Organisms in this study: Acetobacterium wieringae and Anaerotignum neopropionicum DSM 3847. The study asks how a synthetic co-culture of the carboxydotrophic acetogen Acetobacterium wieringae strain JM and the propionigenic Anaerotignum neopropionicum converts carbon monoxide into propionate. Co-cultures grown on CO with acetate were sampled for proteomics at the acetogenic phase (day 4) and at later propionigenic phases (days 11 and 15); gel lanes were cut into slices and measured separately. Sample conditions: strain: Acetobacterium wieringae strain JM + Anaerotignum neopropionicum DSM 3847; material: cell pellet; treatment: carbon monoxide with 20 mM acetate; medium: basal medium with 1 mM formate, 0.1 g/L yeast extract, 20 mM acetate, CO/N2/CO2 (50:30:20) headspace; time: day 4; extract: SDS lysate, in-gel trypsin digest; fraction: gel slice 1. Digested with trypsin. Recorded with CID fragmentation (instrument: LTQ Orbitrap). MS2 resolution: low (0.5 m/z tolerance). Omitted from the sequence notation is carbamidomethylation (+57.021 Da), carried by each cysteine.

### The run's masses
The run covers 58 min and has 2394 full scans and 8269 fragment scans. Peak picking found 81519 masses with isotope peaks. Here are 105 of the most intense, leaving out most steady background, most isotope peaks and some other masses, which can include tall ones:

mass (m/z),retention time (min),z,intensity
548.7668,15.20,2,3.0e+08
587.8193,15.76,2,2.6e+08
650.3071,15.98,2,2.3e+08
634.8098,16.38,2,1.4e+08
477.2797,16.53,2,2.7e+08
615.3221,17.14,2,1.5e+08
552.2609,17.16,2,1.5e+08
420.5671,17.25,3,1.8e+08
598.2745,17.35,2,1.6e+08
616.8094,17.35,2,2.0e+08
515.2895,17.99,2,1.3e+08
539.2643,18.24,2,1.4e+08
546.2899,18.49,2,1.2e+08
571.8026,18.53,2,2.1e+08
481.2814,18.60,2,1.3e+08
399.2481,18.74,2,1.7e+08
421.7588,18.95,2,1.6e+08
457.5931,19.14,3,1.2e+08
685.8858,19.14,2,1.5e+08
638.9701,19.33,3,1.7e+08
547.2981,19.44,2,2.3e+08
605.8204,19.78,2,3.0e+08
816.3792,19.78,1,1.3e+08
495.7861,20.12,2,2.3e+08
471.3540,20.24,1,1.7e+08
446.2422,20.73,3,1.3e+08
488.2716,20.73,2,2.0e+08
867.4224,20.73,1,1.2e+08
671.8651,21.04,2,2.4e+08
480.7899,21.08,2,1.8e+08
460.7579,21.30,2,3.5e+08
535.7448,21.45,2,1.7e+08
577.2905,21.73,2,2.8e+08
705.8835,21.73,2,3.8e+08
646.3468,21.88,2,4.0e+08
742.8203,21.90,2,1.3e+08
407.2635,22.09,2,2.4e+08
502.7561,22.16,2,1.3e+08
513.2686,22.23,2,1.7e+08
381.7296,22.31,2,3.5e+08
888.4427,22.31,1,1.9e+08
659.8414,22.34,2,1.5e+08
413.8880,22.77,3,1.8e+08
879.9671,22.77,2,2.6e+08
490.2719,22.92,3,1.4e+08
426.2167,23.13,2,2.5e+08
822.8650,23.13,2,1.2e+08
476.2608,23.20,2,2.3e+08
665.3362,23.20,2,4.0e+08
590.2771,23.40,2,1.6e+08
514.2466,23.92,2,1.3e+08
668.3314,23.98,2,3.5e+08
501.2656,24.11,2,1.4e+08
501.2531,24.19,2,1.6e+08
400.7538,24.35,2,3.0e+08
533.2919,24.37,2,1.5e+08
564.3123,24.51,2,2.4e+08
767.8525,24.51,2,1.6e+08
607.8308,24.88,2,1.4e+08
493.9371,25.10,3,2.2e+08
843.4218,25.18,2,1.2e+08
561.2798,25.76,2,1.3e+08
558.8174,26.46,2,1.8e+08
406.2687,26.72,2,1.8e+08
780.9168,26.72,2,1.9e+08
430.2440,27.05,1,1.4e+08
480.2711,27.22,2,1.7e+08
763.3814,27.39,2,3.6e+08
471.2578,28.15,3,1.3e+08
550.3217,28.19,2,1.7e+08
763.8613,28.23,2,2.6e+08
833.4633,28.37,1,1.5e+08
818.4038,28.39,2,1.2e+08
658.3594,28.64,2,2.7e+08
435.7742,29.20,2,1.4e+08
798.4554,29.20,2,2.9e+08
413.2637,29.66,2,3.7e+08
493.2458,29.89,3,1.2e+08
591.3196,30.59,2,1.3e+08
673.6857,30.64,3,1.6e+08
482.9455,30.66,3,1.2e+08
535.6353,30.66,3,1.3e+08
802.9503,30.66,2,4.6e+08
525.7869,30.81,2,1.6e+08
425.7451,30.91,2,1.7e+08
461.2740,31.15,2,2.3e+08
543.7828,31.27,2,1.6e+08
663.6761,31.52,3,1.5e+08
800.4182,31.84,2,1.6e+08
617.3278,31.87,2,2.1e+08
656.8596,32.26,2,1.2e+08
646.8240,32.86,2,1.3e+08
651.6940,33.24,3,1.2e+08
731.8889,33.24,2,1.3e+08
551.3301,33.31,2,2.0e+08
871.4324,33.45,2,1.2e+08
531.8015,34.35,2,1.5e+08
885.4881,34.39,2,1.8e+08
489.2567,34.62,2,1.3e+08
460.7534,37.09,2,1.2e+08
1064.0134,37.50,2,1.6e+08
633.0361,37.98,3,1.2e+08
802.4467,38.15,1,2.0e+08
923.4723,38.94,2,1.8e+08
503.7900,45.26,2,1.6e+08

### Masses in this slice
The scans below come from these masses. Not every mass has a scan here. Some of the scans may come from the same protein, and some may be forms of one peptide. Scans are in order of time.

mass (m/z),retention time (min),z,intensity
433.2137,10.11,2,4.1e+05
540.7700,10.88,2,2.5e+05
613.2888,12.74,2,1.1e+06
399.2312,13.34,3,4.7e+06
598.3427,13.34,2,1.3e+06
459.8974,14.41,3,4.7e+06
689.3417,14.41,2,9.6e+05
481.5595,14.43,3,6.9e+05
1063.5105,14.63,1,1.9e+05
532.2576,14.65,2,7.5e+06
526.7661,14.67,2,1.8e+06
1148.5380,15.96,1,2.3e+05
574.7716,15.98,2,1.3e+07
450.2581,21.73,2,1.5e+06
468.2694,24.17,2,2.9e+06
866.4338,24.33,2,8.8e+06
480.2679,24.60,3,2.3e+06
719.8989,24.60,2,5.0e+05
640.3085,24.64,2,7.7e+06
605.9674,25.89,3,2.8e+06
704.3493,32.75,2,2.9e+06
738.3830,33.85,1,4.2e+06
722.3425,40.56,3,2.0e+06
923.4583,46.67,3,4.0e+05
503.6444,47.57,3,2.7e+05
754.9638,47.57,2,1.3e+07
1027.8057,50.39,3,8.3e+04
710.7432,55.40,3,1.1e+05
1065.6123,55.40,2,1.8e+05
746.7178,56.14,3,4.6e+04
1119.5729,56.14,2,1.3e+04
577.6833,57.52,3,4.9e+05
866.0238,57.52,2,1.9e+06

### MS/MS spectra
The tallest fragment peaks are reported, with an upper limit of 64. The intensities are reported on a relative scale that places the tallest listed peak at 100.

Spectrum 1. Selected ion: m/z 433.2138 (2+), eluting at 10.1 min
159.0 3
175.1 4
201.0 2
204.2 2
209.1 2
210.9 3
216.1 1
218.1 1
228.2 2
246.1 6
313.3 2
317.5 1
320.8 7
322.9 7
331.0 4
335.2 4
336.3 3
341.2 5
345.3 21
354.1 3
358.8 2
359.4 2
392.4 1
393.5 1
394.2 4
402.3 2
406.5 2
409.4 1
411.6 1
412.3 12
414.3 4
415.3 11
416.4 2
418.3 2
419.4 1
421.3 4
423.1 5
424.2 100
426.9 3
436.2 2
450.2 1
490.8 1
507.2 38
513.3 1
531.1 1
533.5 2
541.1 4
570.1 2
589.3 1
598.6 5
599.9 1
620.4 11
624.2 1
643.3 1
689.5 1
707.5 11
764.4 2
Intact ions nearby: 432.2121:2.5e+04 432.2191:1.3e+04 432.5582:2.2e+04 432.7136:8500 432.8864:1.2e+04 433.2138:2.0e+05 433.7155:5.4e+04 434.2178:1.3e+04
Identified fragments: 175.1 [y1]; 335.2 [y2]; 507.2 [y4]; 620.4 [y5]; 707.5 [y6]; 159.0 [b2]; 246.1 [b3]; 345.3 [y6-H2O++]; 228.2 [b3-H2O]; 341.2 [b4-H2O]; 412.3 [b5-H2O]; 424.2 [p-H2O++]
Proposed peptide: TGSLATCR (99%)

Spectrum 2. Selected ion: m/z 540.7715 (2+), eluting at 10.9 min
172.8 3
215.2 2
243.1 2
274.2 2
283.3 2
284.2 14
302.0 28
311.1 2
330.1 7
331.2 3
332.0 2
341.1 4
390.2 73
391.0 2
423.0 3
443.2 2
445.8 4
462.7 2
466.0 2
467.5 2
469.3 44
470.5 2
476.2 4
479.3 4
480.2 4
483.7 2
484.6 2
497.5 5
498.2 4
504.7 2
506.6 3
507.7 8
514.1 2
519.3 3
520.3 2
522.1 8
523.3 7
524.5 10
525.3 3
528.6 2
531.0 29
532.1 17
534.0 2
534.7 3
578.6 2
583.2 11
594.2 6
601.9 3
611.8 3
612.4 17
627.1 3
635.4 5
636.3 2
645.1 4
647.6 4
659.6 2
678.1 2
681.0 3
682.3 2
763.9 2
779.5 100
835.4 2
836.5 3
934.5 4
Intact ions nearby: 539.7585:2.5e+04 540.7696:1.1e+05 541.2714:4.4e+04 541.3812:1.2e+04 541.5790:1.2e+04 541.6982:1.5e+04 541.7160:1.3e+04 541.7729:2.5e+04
Identified fragments: 469.3 [y4]; 583.2 [y5]; 682.3 [y6]; 779.5 [y7]; 390.2 [y7++]; 302.0 [b3]; 498.2 [b5]; 612.4 [b6]; 284.2 [b3-H2O]; 594.2 [b6-H2O]
Proposed peptide: DGEPVNPPQK (99%)

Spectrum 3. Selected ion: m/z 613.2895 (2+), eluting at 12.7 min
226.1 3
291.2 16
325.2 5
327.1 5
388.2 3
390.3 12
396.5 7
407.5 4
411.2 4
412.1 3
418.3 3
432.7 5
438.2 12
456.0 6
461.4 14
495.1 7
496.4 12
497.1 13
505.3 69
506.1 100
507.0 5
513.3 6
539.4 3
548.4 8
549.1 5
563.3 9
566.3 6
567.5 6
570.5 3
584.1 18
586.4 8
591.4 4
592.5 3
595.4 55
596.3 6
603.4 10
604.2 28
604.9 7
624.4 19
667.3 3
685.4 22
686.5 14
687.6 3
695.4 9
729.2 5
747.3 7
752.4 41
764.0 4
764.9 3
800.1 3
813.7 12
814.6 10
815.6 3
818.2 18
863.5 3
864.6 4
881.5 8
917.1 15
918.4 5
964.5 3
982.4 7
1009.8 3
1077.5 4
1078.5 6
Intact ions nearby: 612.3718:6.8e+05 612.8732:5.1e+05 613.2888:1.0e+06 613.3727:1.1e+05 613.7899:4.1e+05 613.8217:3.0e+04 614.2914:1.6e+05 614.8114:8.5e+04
Identified fragments: 291.2 [y3]; 390.3 [y4]; 461.4 [y5]; 624.4 [y6]; 695.4 [y7]; 752.4 [y8]; 881.5 [y9]; 863.5 [y9-H2O]; 864.6 [y9-NH3]; 1078.5 [y11-H2O]; 226.1 [b2-H2O]; 513.3 [b5-H2O]; 747.3 [b7-H2O]; 918.4 [b9-NH3]; 604.2 [p-H2O++]
Proposed peptide: ENTEGAYAVGSK (99%)

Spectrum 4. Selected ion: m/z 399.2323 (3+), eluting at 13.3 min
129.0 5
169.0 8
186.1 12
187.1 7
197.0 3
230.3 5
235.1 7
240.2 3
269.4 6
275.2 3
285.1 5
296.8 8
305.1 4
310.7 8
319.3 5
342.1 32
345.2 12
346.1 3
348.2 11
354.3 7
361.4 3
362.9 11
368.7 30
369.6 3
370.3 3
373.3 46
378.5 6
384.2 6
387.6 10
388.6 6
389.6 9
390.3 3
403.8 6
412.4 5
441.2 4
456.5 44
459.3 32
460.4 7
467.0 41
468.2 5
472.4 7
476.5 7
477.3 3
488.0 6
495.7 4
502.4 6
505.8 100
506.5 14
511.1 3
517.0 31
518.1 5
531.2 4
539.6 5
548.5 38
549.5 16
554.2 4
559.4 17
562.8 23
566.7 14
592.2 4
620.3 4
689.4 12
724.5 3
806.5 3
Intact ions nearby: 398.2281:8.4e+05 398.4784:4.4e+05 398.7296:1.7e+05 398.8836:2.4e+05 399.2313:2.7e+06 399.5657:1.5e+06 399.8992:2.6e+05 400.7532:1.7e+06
Identified fragments: 373.3 [y3]; 472.4 [y4]; 559.4 [y5]; 456.5 [y8++]; 505.8 [y9++]; 562.8 [y10++]; 186.1 [b2]; 285.1 [b3]; 441.2 [b4]; 319.3 [b6++]; 724.5 [b7]; 362.9 [b7++]; 412.4 [b8++]
Proposed peptide: ANVRPVSVPEK (99%)

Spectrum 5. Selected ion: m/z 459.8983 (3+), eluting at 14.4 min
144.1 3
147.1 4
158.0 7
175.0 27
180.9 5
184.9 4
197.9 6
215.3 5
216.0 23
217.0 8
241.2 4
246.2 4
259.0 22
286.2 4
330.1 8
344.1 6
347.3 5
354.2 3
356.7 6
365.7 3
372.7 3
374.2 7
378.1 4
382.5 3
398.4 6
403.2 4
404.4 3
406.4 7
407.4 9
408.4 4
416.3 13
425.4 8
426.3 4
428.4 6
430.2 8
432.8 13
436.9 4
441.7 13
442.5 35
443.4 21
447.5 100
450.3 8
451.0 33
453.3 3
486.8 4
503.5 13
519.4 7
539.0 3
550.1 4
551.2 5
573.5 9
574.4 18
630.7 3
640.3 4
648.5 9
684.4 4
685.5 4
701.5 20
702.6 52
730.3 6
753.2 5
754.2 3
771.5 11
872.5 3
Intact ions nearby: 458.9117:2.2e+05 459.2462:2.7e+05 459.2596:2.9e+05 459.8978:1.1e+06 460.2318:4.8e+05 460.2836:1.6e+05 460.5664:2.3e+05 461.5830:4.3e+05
Identified fragments: 175.0 [y1]; 246.2 [y2]; 406.4 [y3]; 519.4 [y4]; 648.5 [y5]; 453.3 [y8++]; 574.4 [b6]; 430.2 [b9++]
Proposed peptide: TKAGDTGVEICAR (90%)

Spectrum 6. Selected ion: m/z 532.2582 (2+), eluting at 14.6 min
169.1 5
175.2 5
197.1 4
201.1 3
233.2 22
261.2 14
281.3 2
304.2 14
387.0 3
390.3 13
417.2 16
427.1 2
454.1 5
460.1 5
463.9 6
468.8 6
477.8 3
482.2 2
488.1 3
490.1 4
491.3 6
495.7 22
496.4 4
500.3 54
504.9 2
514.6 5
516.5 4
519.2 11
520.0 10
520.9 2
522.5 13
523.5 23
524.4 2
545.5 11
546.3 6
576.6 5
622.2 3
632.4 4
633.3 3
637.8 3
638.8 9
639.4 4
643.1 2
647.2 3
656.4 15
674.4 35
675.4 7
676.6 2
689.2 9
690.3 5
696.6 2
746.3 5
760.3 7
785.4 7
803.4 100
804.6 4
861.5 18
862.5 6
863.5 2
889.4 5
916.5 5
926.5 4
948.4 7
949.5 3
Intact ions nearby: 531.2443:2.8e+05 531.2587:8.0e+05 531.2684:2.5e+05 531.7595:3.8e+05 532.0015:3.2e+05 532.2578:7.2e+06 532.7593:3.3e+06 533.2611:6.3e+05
Identified fragments: 175.2 [y1]; 304.2 [y2]; 417.2 [y3]; 545.5 [y4]; 674.4 [y5]; 803.4 [y6]; 916.5 [y7]; 261.2 [b2]; 390.3 [b3]; 519.2 [b4]; 647.2 [b5]; 760.3 [b6]; 889.4 [b7]; 656.4 [y5-H2O]; 785.4 [y6-H2O]; 233.2 [a2]; 861.5 [a7]; 523.5 [p-H2O++]; 675.4 [y5 isotope]; 804.6 [y6 isotope]
Proposed peptide: M[Oxidation]IEEQIER (99%)

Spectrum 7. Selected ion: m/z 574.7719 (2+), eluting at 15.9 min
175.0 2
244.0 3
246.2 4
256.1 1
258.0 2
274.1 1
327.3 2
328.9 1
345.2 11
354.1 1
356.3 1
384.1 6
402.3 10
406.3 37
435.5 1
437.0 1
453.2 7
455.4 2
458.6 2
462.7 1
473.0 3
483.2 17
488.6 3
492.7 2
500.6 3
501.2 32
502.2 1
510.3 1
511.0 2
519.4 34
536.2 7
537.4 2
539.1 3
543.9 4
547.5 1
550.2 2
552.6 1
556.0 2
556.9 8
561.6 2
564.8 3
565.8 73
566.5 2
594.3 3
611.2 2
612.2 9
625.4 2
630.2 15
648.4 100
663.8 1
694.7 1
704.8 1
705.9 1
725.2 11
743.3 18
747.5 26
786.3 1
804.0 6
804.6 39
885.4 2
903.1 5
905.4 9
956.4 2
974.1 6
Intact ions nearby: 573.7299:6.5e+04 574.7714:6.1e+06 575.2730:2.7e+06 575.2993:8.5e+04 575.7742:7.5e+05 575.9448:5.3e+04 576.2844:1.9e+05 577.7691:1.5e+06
Compared with scan 5, the neutral mass is about 229.14 Da lighter. Recurring here: scan 5's y1, y2, y3, y4, y5 and y8++. Shifted by that mass: that scan's b6 to 345.2 (b4 here).
Identified fragments: 175.0 [y1]; 246.2 [y2]; 406.3 [y3]; 519.4 [y4]; 648.4 [y5]; 747.5 [y6]; 804.6 [y7]; 905.4 [y8]; 453.2 [y8++]; 244.0 [b3]; 345.2 [b4]; 402.3 [b5]; 501.2 [b6]; 630.2 [b7]; 743.3 [b8]; 384.1 [b5-H2O]; 483.2 [b6-H2O]; 612.2 [b7-H2O]; 885.4 [b9-H2O]; 956.4 [b10-H2O]; 565.8 [p-H2O++]
Proposed peptide: AGDTGVEICAR (99%)

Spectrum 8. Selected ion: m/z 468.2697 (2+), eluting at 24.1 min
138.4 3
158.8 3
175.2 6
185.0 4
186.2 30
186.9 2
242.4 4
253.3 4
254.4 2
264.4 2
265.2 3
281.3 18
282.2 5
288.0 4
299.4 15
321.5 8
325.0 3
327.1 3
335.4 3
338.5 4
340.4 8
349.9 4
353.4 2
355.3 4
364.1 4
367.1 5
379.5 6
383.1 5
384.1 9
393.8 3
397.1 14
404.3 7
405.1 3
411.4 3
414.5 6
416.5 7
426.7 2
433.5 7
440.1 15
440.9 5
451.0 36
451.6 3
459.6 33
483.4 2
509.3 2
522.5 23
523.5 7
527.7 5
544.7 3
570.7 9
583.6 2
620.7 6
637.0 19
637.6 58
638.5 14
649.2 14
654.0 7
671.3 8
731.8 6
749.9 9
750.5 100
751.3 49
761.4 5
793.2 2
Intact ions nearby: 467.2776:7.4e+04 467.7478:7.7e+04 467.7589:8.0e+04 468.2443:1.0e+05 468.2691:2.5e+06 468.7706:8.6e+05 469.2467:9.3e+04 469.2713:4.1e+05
Identified fragments: 175.2 [y1]; 522.5 [y4]; 637.6 [y5]; 750.5 [y6]; 440.1 [y7++]; 186.2 [b2]; 299.4 [b3]; 414.5 [b4]; 281.3 [b3-H2O]; 483.4 [b5-H2O]; 459.6 [p-H2O++]; 523.5 [y4 isotope]; 638.5 [y5 isotope]
Proposed peptide: GKLDSFLR (99%)

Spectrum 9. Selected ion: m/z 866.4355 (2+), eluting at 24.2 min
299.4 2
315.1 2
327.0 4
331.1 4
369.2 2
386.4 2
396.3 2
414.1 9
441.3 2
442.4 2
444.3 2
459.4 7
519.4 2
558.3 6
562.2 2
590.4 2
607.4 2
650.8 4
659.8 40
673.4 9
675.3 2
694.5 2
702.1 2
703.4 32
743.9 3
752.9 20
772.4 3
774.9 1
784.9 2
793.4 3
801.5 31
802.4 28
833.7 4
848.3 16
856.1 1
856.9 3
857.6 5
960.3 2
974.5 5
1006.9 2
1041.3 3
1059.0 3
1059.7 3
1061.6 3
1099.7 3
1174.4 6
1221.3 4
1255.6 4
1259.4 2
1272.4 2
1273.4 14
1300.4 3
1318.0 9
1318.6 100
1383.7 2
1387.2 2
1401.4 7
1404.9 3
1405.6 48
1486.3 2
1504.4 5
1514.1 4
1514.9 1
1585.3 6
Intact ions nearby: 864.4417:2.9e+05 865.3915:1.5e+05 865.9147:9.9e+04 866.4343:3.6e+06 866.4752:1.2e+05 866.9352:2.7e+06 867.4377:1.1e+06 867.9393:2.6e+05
Identified fragments: 331.1 [y3]; 459.4 [y4]; 558.3 [y5]; 673.4 [y6]; 772.4 [y7]; 974.5 [y9]; 1061.6 [y10]; 1318.6 [y12]; 659.8 [y12++]; 1405.6 [y13]; 703.4 [y13++]; 752.9 [y14++]; 327.0 [b4]; 414.1 [b5]; 960.3 [b10]; 1174.4 [b12]; 1273.4 [b13]; 1401.4 [b14]; 1300.4 [y12-H2O]; 1041.3 [b11-H2O]; 1255.6 [b13-H2O]
Proposed peptide: GAVVSPCSDSVDVQLAK (99%)

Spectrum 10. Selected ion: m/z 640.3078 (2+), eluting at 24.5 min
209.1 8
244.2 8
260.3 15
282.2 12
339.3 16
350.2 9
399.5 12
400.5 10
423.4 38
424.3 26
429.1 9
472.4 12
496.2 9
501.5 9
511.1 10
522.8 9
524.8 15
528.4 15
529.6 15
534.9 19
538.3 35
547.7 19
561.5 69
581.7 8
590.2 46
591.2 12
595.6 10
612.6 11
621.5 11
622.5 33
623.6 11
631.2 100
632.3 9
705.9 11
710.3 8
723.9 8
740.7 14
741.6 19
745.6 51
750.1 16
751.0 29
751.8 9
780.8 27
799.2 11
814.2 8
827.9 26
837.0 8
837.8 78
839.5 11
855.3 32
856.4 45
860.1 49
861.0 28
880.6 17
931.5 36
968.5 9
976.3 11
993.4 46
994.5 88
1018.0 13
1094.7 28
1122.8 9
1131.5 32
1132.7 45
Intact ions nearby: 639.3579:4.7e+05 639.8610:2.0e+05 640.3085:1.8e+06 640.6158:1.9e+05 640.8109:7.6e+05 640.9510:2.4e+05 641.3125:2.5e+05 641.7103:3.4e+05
Identified fragments: 745.6 [y6]; 860.1 [y7]; 931.5 [y8]; 1094.7 [y9]; 631.2 [p-H2O++]; 861.0 [y7 isotope]
Proposed peptide: GQYADPCSIIR (98%)

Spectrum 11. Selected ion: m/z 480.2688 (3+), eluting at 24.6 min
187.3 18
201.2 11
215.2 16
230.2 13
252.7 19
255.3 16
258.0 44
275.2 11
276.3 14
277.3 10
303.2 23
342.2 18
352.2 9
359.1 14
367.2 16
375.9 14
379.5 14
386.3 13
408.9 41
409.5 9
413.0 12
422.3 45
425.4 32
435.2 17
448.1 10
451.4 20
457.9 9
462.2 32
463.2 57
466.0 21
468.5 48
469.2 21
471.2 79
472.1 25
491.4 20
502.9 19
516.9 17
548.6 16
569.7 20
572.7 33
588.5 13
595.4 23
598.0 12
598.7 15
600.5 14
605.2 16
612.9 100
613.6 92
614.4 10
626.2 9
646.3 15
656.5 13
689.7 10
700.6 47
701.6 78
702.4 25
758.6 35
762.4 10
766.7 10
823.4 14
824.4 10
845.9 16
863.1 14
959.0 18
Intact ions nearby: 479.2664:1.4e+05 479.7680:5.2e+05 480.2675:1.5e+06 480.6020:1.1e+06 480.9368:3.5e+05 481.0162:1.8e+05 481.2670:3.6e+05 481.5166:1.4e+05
Identified fragments: 275.2 [y2]; 612.9 [y10++]; 408.9 [y10+++]; 215.2 [b2]; 352.2 [b3]; 823.4 [b7]; 463.2 [b4-H2O]
Proposed peptide: TIHEINDLLDKK (98%)

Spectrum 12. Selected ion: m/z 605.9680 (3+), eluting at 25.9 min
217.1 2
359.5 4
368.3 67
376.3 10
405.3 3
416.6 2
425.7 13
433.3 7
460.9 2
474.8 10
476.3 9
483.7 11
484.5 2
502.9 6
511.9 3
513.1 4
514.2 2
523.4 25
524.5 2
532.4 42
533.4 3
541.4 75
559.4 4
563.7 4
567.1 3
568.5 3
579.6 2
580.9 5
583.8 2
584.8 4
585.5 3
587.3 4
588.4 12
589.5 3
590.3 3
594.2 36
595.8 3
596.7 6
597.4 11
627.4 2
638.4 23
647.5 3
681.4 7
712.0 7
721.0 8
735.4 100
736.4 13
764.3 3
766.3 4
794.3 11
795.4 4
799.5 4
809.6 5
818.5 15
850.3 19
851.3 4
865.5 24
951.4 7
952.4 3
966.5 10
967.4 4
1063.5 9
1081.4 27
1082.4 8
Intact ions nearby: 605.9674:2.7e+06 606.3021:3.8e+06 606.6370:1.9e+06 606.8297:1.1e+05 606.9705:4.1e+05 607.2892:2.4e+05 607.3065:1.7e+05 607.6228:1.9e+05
Identified fragments: 376.3 [y3]; 523.4 [y4]; 735.4 [y6]; 368.3 [y6++]; 850.3 [y7]; 425.7 [y7++]; 951.4 [y8]; 476.3 [y8++]; 511.9 [y9++]; 568.5 [y10++]; 681.4 [b6]; 794.3 [b7]; 865.5 [b8]; 433.3 [b8++]; 966.5 [b9]; 483.7 [b9++]; 1081.4 [b10]; 541.4 [b10++]; 647.5 [b12++]; 721.0 [b13++]; 764.3 [b14++]; 474.8 [b9-H2O++]; 1063.5 [b10-H2O]; 532.4 [b10-H2O++]; 638.4 [y5 or b12-H2O++]; 524.5 [y4 isotope]; 736.4 [y6 isotope]; 795.4 [b7 isotope]; 851.3 [y7 isotope]; 952.4 [y8 isotope]; 967.4 [b9 isotope]; 1082.4 [b10 isotope]
Proposed peptide: VTTHIELATDPDFSNR (99%)

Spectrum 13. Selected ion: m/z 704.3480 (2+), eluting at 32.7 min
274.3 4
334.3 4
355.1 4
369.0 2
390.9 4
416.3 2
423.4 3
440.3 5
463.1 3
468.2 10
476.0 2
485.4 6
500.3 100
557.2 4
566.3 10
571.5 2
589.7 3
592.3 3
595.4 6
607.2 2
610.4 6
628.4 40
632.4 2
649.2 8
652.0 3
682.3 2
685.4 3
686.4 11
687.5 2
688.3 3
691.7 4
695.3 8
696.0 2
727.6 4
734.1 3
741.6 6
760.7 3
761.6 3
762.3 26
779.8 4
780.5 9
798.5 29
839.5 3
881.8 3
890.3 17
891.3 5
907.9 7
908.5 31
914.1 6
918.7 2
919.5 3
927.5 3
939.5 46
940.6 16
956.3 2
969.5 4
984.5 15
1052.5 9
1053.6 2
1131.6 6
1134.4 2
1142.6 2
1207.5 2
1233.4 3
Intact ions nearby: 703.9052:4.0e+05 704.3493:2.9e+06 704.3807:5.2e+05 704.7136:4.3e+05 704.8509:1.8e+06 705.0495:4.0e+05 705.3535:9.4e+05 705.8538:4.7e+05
Identified fragments: 274.3 [y2]; 500.3 [y4]; 628.4 [y5]; 741.6 [y6]; 798.5 [y7]; 927.5 [y8]; 984.5 [y9]; 1131.6 [y10]; 566.3 [y10++]; 780.5 [b7]; 908.5 [b8]; 592.3 [b5-H2O]; 649.2 [b6-H2O]; 762.3 [b7-H2O]
Proposed peptide: EFFGEGLQPEVR (99%)

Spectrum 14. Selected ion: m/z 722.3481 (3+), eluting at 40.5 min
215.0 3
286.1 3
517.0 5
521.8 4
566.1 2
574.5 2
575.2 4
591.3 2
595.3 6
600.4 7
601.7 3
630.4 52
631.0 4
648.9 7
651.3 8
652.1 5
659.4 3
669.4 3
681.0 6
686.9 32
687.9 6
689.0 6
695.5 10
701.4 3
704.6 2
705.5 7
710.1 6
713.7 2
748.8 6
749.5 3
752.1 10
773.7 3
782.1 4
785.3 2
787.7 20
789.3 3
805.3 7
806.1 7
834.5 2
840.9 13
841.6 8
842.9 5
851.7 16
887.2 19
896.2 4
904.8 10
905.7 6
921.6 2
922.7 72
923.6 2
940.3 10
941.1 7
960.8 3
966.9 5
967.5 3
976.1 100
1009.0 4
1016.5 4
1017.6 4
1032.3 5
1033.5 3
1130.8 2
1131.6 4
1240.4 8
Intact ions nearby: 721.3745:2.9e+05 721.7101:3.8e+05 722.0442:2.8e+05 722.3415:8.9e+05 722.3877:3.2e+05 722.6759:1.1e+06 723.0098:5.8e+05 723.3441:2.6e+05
Identified fragments: none made
Proposed peptide: no confident match

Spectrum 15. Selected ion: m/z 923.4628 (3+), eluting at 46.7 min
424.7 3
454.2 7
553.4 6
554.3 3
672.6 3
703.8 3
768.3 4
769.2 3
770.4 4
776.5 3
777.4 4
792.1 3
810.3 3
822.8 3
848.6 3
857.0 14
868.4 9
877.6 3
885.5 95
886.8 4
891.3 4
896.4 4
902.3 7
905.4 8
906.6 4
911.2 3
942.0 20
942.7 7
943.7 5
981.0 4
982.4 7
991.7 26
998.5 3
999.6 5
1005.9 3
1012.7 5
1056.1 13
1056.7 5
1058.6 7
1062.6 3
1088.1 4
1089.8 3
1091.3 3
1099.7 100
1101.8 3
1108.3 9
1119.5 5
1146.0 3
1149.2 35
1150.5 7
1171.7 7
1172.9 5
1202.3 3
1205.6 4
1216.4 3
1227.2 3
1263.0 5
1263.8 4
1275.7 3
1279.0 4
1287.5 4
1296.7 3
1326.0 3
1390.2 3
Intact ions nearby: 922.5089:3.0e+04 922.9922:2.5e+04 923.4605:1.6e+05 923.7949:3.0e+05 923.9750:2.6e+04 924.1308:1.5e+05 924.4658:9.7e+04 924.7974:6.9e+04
Identified fragments: 857.0 [y15++]; 885.5 [y16++]; 942.0 [y17++]; 991.7 [y18++]; 1056.1 [y19++]; 1099.7 [y20++]; 1149.2 [y21++]; 999.6 [b9]; 553.4 [b5-H2O]; 770.4 [b7-NH3]; 868.4 [b8-H2O]
Proposed peptide: ENDLVSEVLGCQHPVSNDMAILISK (99%)

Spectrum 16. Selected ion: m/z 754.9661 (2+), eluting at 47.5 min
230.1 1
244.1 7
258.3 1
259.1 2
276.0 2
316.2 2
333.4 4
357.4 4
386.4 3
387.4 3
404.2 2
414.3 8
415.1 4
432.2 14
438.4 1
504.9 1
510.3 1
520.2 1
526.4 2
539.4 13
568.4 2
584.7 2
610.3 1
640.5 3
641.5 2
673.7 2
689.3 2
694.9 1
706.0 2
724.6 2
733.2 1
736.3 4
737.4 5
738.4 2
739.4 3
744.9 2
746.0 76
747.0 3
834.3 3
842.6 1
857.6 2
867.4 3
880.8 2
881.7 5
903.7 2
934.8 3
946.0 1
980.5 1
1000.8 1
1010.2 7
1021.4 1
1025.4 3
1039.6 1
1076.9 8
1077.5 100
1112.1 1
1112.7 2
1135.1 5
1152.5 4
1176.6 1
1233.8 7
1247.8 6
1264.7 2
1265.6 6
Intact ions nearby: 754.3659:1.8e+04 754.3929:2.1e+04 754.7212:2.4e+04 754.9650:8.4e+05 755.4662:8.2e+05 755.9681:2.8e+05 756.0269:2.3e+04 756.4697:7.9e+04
Identified fragments: 244.1 [y2]; 357.4 [y3]; 640.5 [y6]; 881.7 [y8]; 1077.5 [y10]; 539.4 [y10++]; 1233.8 [y12]; 333.4 [b3]; 432.2 [b4]; 1265.6 [b12]; 316.2 [b3-NH3]; 414.3 [b4-H2O]; 739.4 [b7-NH3]; 1247.8 [b12-H2O]; 404.2 [a4]; 746.0 [p-H2O++]
Proposed peptide: QFGVPVQLGLIIPK (99%)

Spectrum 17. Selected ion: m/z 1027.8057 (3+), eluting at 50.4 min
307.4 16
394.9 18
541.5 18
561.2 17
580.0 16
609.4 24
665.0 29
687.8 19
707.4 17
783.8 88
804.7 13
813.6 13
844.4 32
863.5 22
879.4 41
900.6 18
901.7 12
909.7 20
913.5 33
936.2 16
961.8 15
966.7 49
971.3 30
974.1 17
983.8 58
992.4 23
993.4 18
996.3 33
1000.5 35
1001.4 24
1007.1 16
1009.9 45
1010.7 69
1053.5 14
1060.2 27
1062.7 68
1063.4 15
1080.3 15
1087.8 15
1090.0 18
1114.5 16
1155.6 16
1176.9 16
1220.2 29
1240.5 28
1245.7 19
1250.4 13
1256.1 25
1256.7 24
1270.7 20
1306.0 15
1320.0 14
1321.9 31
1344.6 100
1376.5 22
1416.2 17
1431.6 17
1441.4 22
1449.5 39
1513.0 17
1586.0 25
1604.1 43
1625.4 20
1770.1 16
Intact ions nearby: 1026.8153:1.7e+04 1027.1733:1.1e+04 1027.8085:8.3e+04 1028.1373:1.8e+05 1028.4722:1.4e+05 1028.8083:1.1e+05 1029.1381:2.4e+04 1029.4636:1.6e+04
Identified fragments: 1062.7 [y9]; 1376.5 [y12]; 1000.5 [y17++]; 1344.6 [b13]; 1010.7 [b19++]; 1321.9 [b25++]; 844.4 [b16-H2O++]; 1256.7 [b24-H2O++]; 1245.7 [b12 or y11-H2O]
Proposed peptide: ETGATGSEYADYVMETLSNPNLDAIYEK (60%)

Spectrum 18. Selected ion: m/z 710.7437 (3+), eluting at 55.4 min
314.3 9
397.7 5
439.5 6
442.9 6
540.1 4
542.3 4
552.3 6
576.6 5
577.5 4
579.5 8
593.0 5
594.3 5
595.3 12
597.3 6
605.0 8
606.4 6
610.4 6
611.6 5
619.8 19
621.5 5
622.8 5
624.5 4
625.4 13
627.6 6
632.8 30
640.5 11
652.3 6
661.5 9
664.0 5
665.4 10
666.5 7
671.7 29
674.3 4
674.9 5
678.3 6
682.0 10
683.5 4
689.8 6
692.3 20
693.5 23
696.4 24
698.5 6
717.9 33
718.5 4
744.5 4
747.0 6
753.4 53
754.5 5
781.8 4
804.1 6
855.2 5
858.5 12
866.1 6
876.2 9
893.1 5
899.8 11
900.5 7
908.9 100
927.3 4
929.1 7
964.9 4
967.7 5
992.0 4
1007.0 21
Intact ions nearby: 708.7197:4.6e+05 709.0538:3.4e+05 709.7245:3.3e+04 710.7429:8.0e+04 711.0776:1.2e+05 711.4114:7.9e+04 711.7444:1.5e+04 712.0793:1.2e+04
Identified fragments: 314.3 [y3]; 625.4 [y6]; 696.4 [y7]; 610.4 [b5]; 632.8 [b11++]; 661.5 [b12++]; 717.9 [b13++]; 753.4 [b14++]; 858.5 [b16++]; 908.9 [b17++]; 1007.0 [b19++]
Proposed peptide: ENRIPEILDLAGIAPITPVV (90%)

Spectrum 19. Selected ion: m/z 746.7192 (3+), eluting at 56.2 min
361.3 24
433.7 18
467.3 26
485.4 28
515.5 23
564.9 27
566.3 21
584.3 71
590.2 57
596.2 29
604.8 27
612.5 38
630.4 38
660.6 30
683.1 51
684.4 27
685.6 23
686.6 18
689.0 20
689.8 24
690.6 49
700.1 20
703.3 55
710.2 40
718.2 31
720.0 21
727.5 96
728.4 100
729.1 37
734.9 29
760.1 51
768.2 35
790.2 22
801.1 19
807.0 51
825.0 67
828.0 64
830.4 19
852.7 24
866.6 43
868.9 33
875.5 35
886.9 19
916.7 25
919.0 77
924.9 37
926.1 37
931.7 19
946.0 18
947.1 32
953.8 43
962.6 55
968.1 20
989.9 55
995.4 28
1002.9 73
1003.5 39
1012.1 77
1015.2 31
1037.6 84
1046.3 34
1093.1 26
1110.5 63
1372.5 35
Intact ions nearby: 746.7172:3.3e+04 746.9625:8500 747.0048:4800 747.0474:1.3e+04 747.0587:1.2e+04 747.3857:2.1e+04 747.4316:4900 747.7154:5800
Identified fragments: 361.3 [y3]; 590.2 [y5]; 703.3 [y6]; 433.7 [y7++]; 995.4 [y8]; 1110.5 [y9]; 612.5 [y10++]; 828.0 [y14++]; 962.6 [y17++]; 1012.1 [y18++]; 485.4 [b5]; 584.3 [b6]; 564.9 [b11++]; 768.2 [b14++]; 825.0 [b15++]; 989.9 [b18++]; 1046.3 [b19++]; 467.3 [b5-H2O]; 566.3 [b6-H2O]; 1037.6 [b19-H2O++]; 689.8 [y12-NH3++ or y12-H2O++]
Proposed peptide: SQVGLVVCTAIDEYLDNTIK (99%)

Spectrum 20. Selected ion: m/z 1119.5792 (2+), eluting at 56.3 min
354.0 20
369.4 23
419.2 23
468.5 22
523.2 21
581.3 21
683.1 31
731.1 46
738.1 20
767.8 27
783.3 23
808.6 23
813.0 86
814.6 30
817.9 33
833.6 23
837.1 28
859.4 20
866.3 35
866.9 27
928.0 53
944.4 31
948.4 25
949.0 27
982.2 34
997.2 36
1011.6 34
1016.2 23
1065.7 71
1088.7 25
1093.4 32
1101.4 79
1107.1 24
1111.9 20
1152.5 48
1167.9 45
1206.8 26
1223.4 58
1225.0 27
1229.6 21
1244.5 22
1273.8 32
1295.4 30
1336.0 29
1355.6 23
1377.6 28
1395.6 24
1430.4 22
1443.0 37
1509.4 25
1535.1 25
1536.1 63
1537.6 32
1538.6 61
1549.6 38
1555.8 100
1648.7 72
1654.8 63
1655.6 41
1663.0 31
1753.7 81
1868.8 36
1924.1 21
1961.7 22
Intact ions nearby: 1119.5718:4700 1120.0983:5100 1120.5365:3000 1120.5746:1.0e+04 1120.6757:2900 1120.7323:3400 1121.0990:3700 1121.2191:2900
Identified fragments: 866.3 [y7]; 1223.4 [y10]; 1395.6 [y12]; 1555.8 [y13]; 1654.8 [y14]; 1753.7 [y15]; 1924.1 [y17]; 944.4 [b9]; 1648.7 [b15]; 1377.6 [y12-H2O]; 354.0 [b4-H2O]; 1355.6 [b13-NH3]; 1961.7 [b18-NH3]; 1655.6 [y14 isotope]
Proposed peptide: SQVGLVVCTAIDEYLDNTIK (90%)

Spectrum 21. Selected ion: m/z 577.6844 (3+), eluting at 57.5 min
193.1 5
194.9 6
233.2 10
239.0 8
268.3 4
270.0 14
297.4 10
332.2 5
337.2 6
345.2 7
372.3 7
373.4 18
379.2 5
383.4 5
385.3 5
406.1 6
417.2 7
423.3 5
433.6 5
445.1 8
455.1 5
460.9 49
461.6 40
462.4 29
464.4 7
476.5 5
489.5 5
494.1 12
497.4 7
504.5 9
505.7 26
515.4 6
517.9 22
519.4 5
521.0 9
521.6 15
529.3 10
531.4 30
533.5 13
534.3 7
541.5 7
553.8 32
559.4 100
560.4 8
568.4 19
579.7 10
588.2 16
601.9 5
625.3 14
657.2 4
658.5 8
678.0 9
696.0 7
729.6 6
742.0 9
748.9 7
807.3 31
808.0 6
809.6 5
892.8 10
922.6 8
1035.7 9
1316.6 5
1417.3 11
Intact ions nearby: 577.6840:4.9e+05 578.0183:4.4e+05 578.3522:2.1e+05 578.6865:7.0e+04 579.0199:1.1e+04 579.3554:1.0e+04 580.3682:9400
Relative to scan 18, the neutral mass is about 399.18 Da lighter. Recurring here: scan 18's y6. Moved by the same mass, divided by the ion's charge: that scan's b12++ to 461.6 (b9++ here), b14++ to 553.8 (b11++ here), b19++ to 807.3 (b16++ here).
Identified fragments: 625.3 [y6]; 809.6 [y8]; 922.6 [b9]; 461.6 [b9++]; 1035.7 [b10]; 553.8 [b11++]; 807.3 [b16++]; 193.1 [b2-H2O]
Proposed peptide: IPEILDLAGIAPITPVV (90%)

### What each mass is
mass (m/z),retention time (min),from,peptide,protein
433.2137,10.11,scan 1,TGSLATCR,yitJ
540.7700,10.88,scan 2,DGEPVNPPQK,DUF1015 family protein (A0A1F2PLM5)
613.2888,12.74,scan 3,ENTEGAYAVGSK,Isocitrate/isopropylmalate dehydrogenase family protein (A0A5D0WPE9)
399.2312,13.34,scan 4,ANVRPVSVPEK,Isocitrate/isopropylmalate dehydrogenase family protein (A0A5D0WPE9)
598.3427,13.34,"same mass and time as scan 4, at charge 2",ANVRPVSVPEK,Isocitrate/isopropylmalate dehydrogenase family protein (A0A5D0WPE9)
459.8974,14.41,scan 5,TKAGDTGVEICAR,yitJ
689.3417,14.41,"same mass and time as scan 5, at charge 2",TKAGDTGVEICAR,yitJ
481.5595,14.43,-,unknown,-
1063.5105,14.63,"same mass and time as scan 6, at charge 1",M[Oxidation]IEEQIER,Isocitrate/isopropylmalate dehydrogenase family protein (A0A5D0WPE9)
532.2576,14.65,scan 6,M[Oxidation]IEEQIER,Isocitrate/isopropylmalate dehydrogenase family protein (A0A5D0WPE9)
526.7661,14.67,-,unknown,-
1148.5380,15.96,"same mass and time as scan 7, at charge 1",AGDTGVEICAR,yitJ
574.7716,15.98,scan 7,AGDTGVEICAR,yitJ
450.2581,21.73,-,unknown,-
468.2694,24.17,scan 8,GKLDSFLR,DUF1015 family protein (A0A1F2PLM5)
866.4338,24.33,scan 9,GAVVSPCSDSVDVQLAK,yitJ
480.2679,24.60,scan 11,TIHEINDLLDKK,gatA
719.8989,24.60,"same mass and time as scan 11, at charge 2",TIHEINDLLDKK,gatA
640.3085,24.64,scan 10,GQYADPCSIIR,Isocitrate/isopropylmalate dehydrogenase family protein (A0A5D0WPE9)
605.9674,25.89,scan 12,VTTHIELATDPDFSNR,ASKHA domain-containing protein (A0ABY6HCR5)
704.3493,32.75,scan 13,EFFGEGLQPEVR,gatA
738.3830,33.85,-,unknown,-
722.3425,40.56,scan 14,unknown,-
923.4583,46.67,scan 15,ENDLVSEVLGCQHPVSNDMAILISK,ASKHA domain-containing protein (A0ABY6HCR5)
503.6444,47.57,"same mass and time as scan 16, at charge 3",QFGVPVQLGLIIPK,yitJ
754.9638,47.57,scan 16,QFGVPVQLGLIIPK,yitJ
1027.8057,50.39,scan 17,ETGATGSEYADYVMETLSNPNLDAIYEK (uncertain),"Isocitrate/isopropylmalate dehydrogenase family protein (A0A5D0WPE9), if the peptide is right"
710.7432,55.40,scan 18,ENRIPEILDLAGIAPITPVV,yitJ
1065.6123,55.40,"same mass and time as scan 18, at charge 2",ENRIPEILDLAGIAPITPVV,yitJ
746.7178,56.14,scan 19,SQVGLVVCTAIDEYLDNTIK,DUF1015 family protein (A0A1F2PLM5)
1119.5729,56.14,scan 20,SQVGLVVCTAIDEYLDNTIK,DUF1015 family protein (A0A1F2PLM5)
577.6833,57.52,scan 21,IPEILDLAGIAPITPVV,yitJ
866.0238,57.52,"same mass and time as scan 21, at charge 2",IPEILDLAGIAPITPVV,yitJ

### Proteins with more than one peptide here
- Scans 1, 5, 7, 9, 16, 18 and 21: 7 peptides of Methylenetetrahydrofolate reductase (yitJ, A0A1F2PCV5). These scans cover residues 56-63, 156-172, 204-217, 249-261 and 281-300 of its 300 residues.
- Scans 2, 8, 19 and 20: 3 peptides of DUF1015 family protein (ACWI_06130, A0A1F2PLM5). These scans cover residues 39-46, 101-120 and 285-294 of its 414 residues.
- Scans 3, 4, 6 and 10: 4 peptides of Isocitrate/isopropylmalate dehydrogenase family protein (FXB42_09105, A0A5D0WPE9). These scans cover residues 1-8, 143-153, 162-173 and 320-330 of its 397 residues. Scan 17 may belong here too.
- Scans 11 and 13: 2 peptides of Glutamyl-tRNA(Gln) amidotransferase subunit A (gatA, A0ABY6HF40). These scans cover residues 7-18 and 266-277 of its 490 residues.
- Scans 12 and 15: 2 peptides of ASKHA domain-containing protein (LNN31_15345, A0ABY6HCR5). These scans cover residues 56-80 and 570-585 of its 598 residues.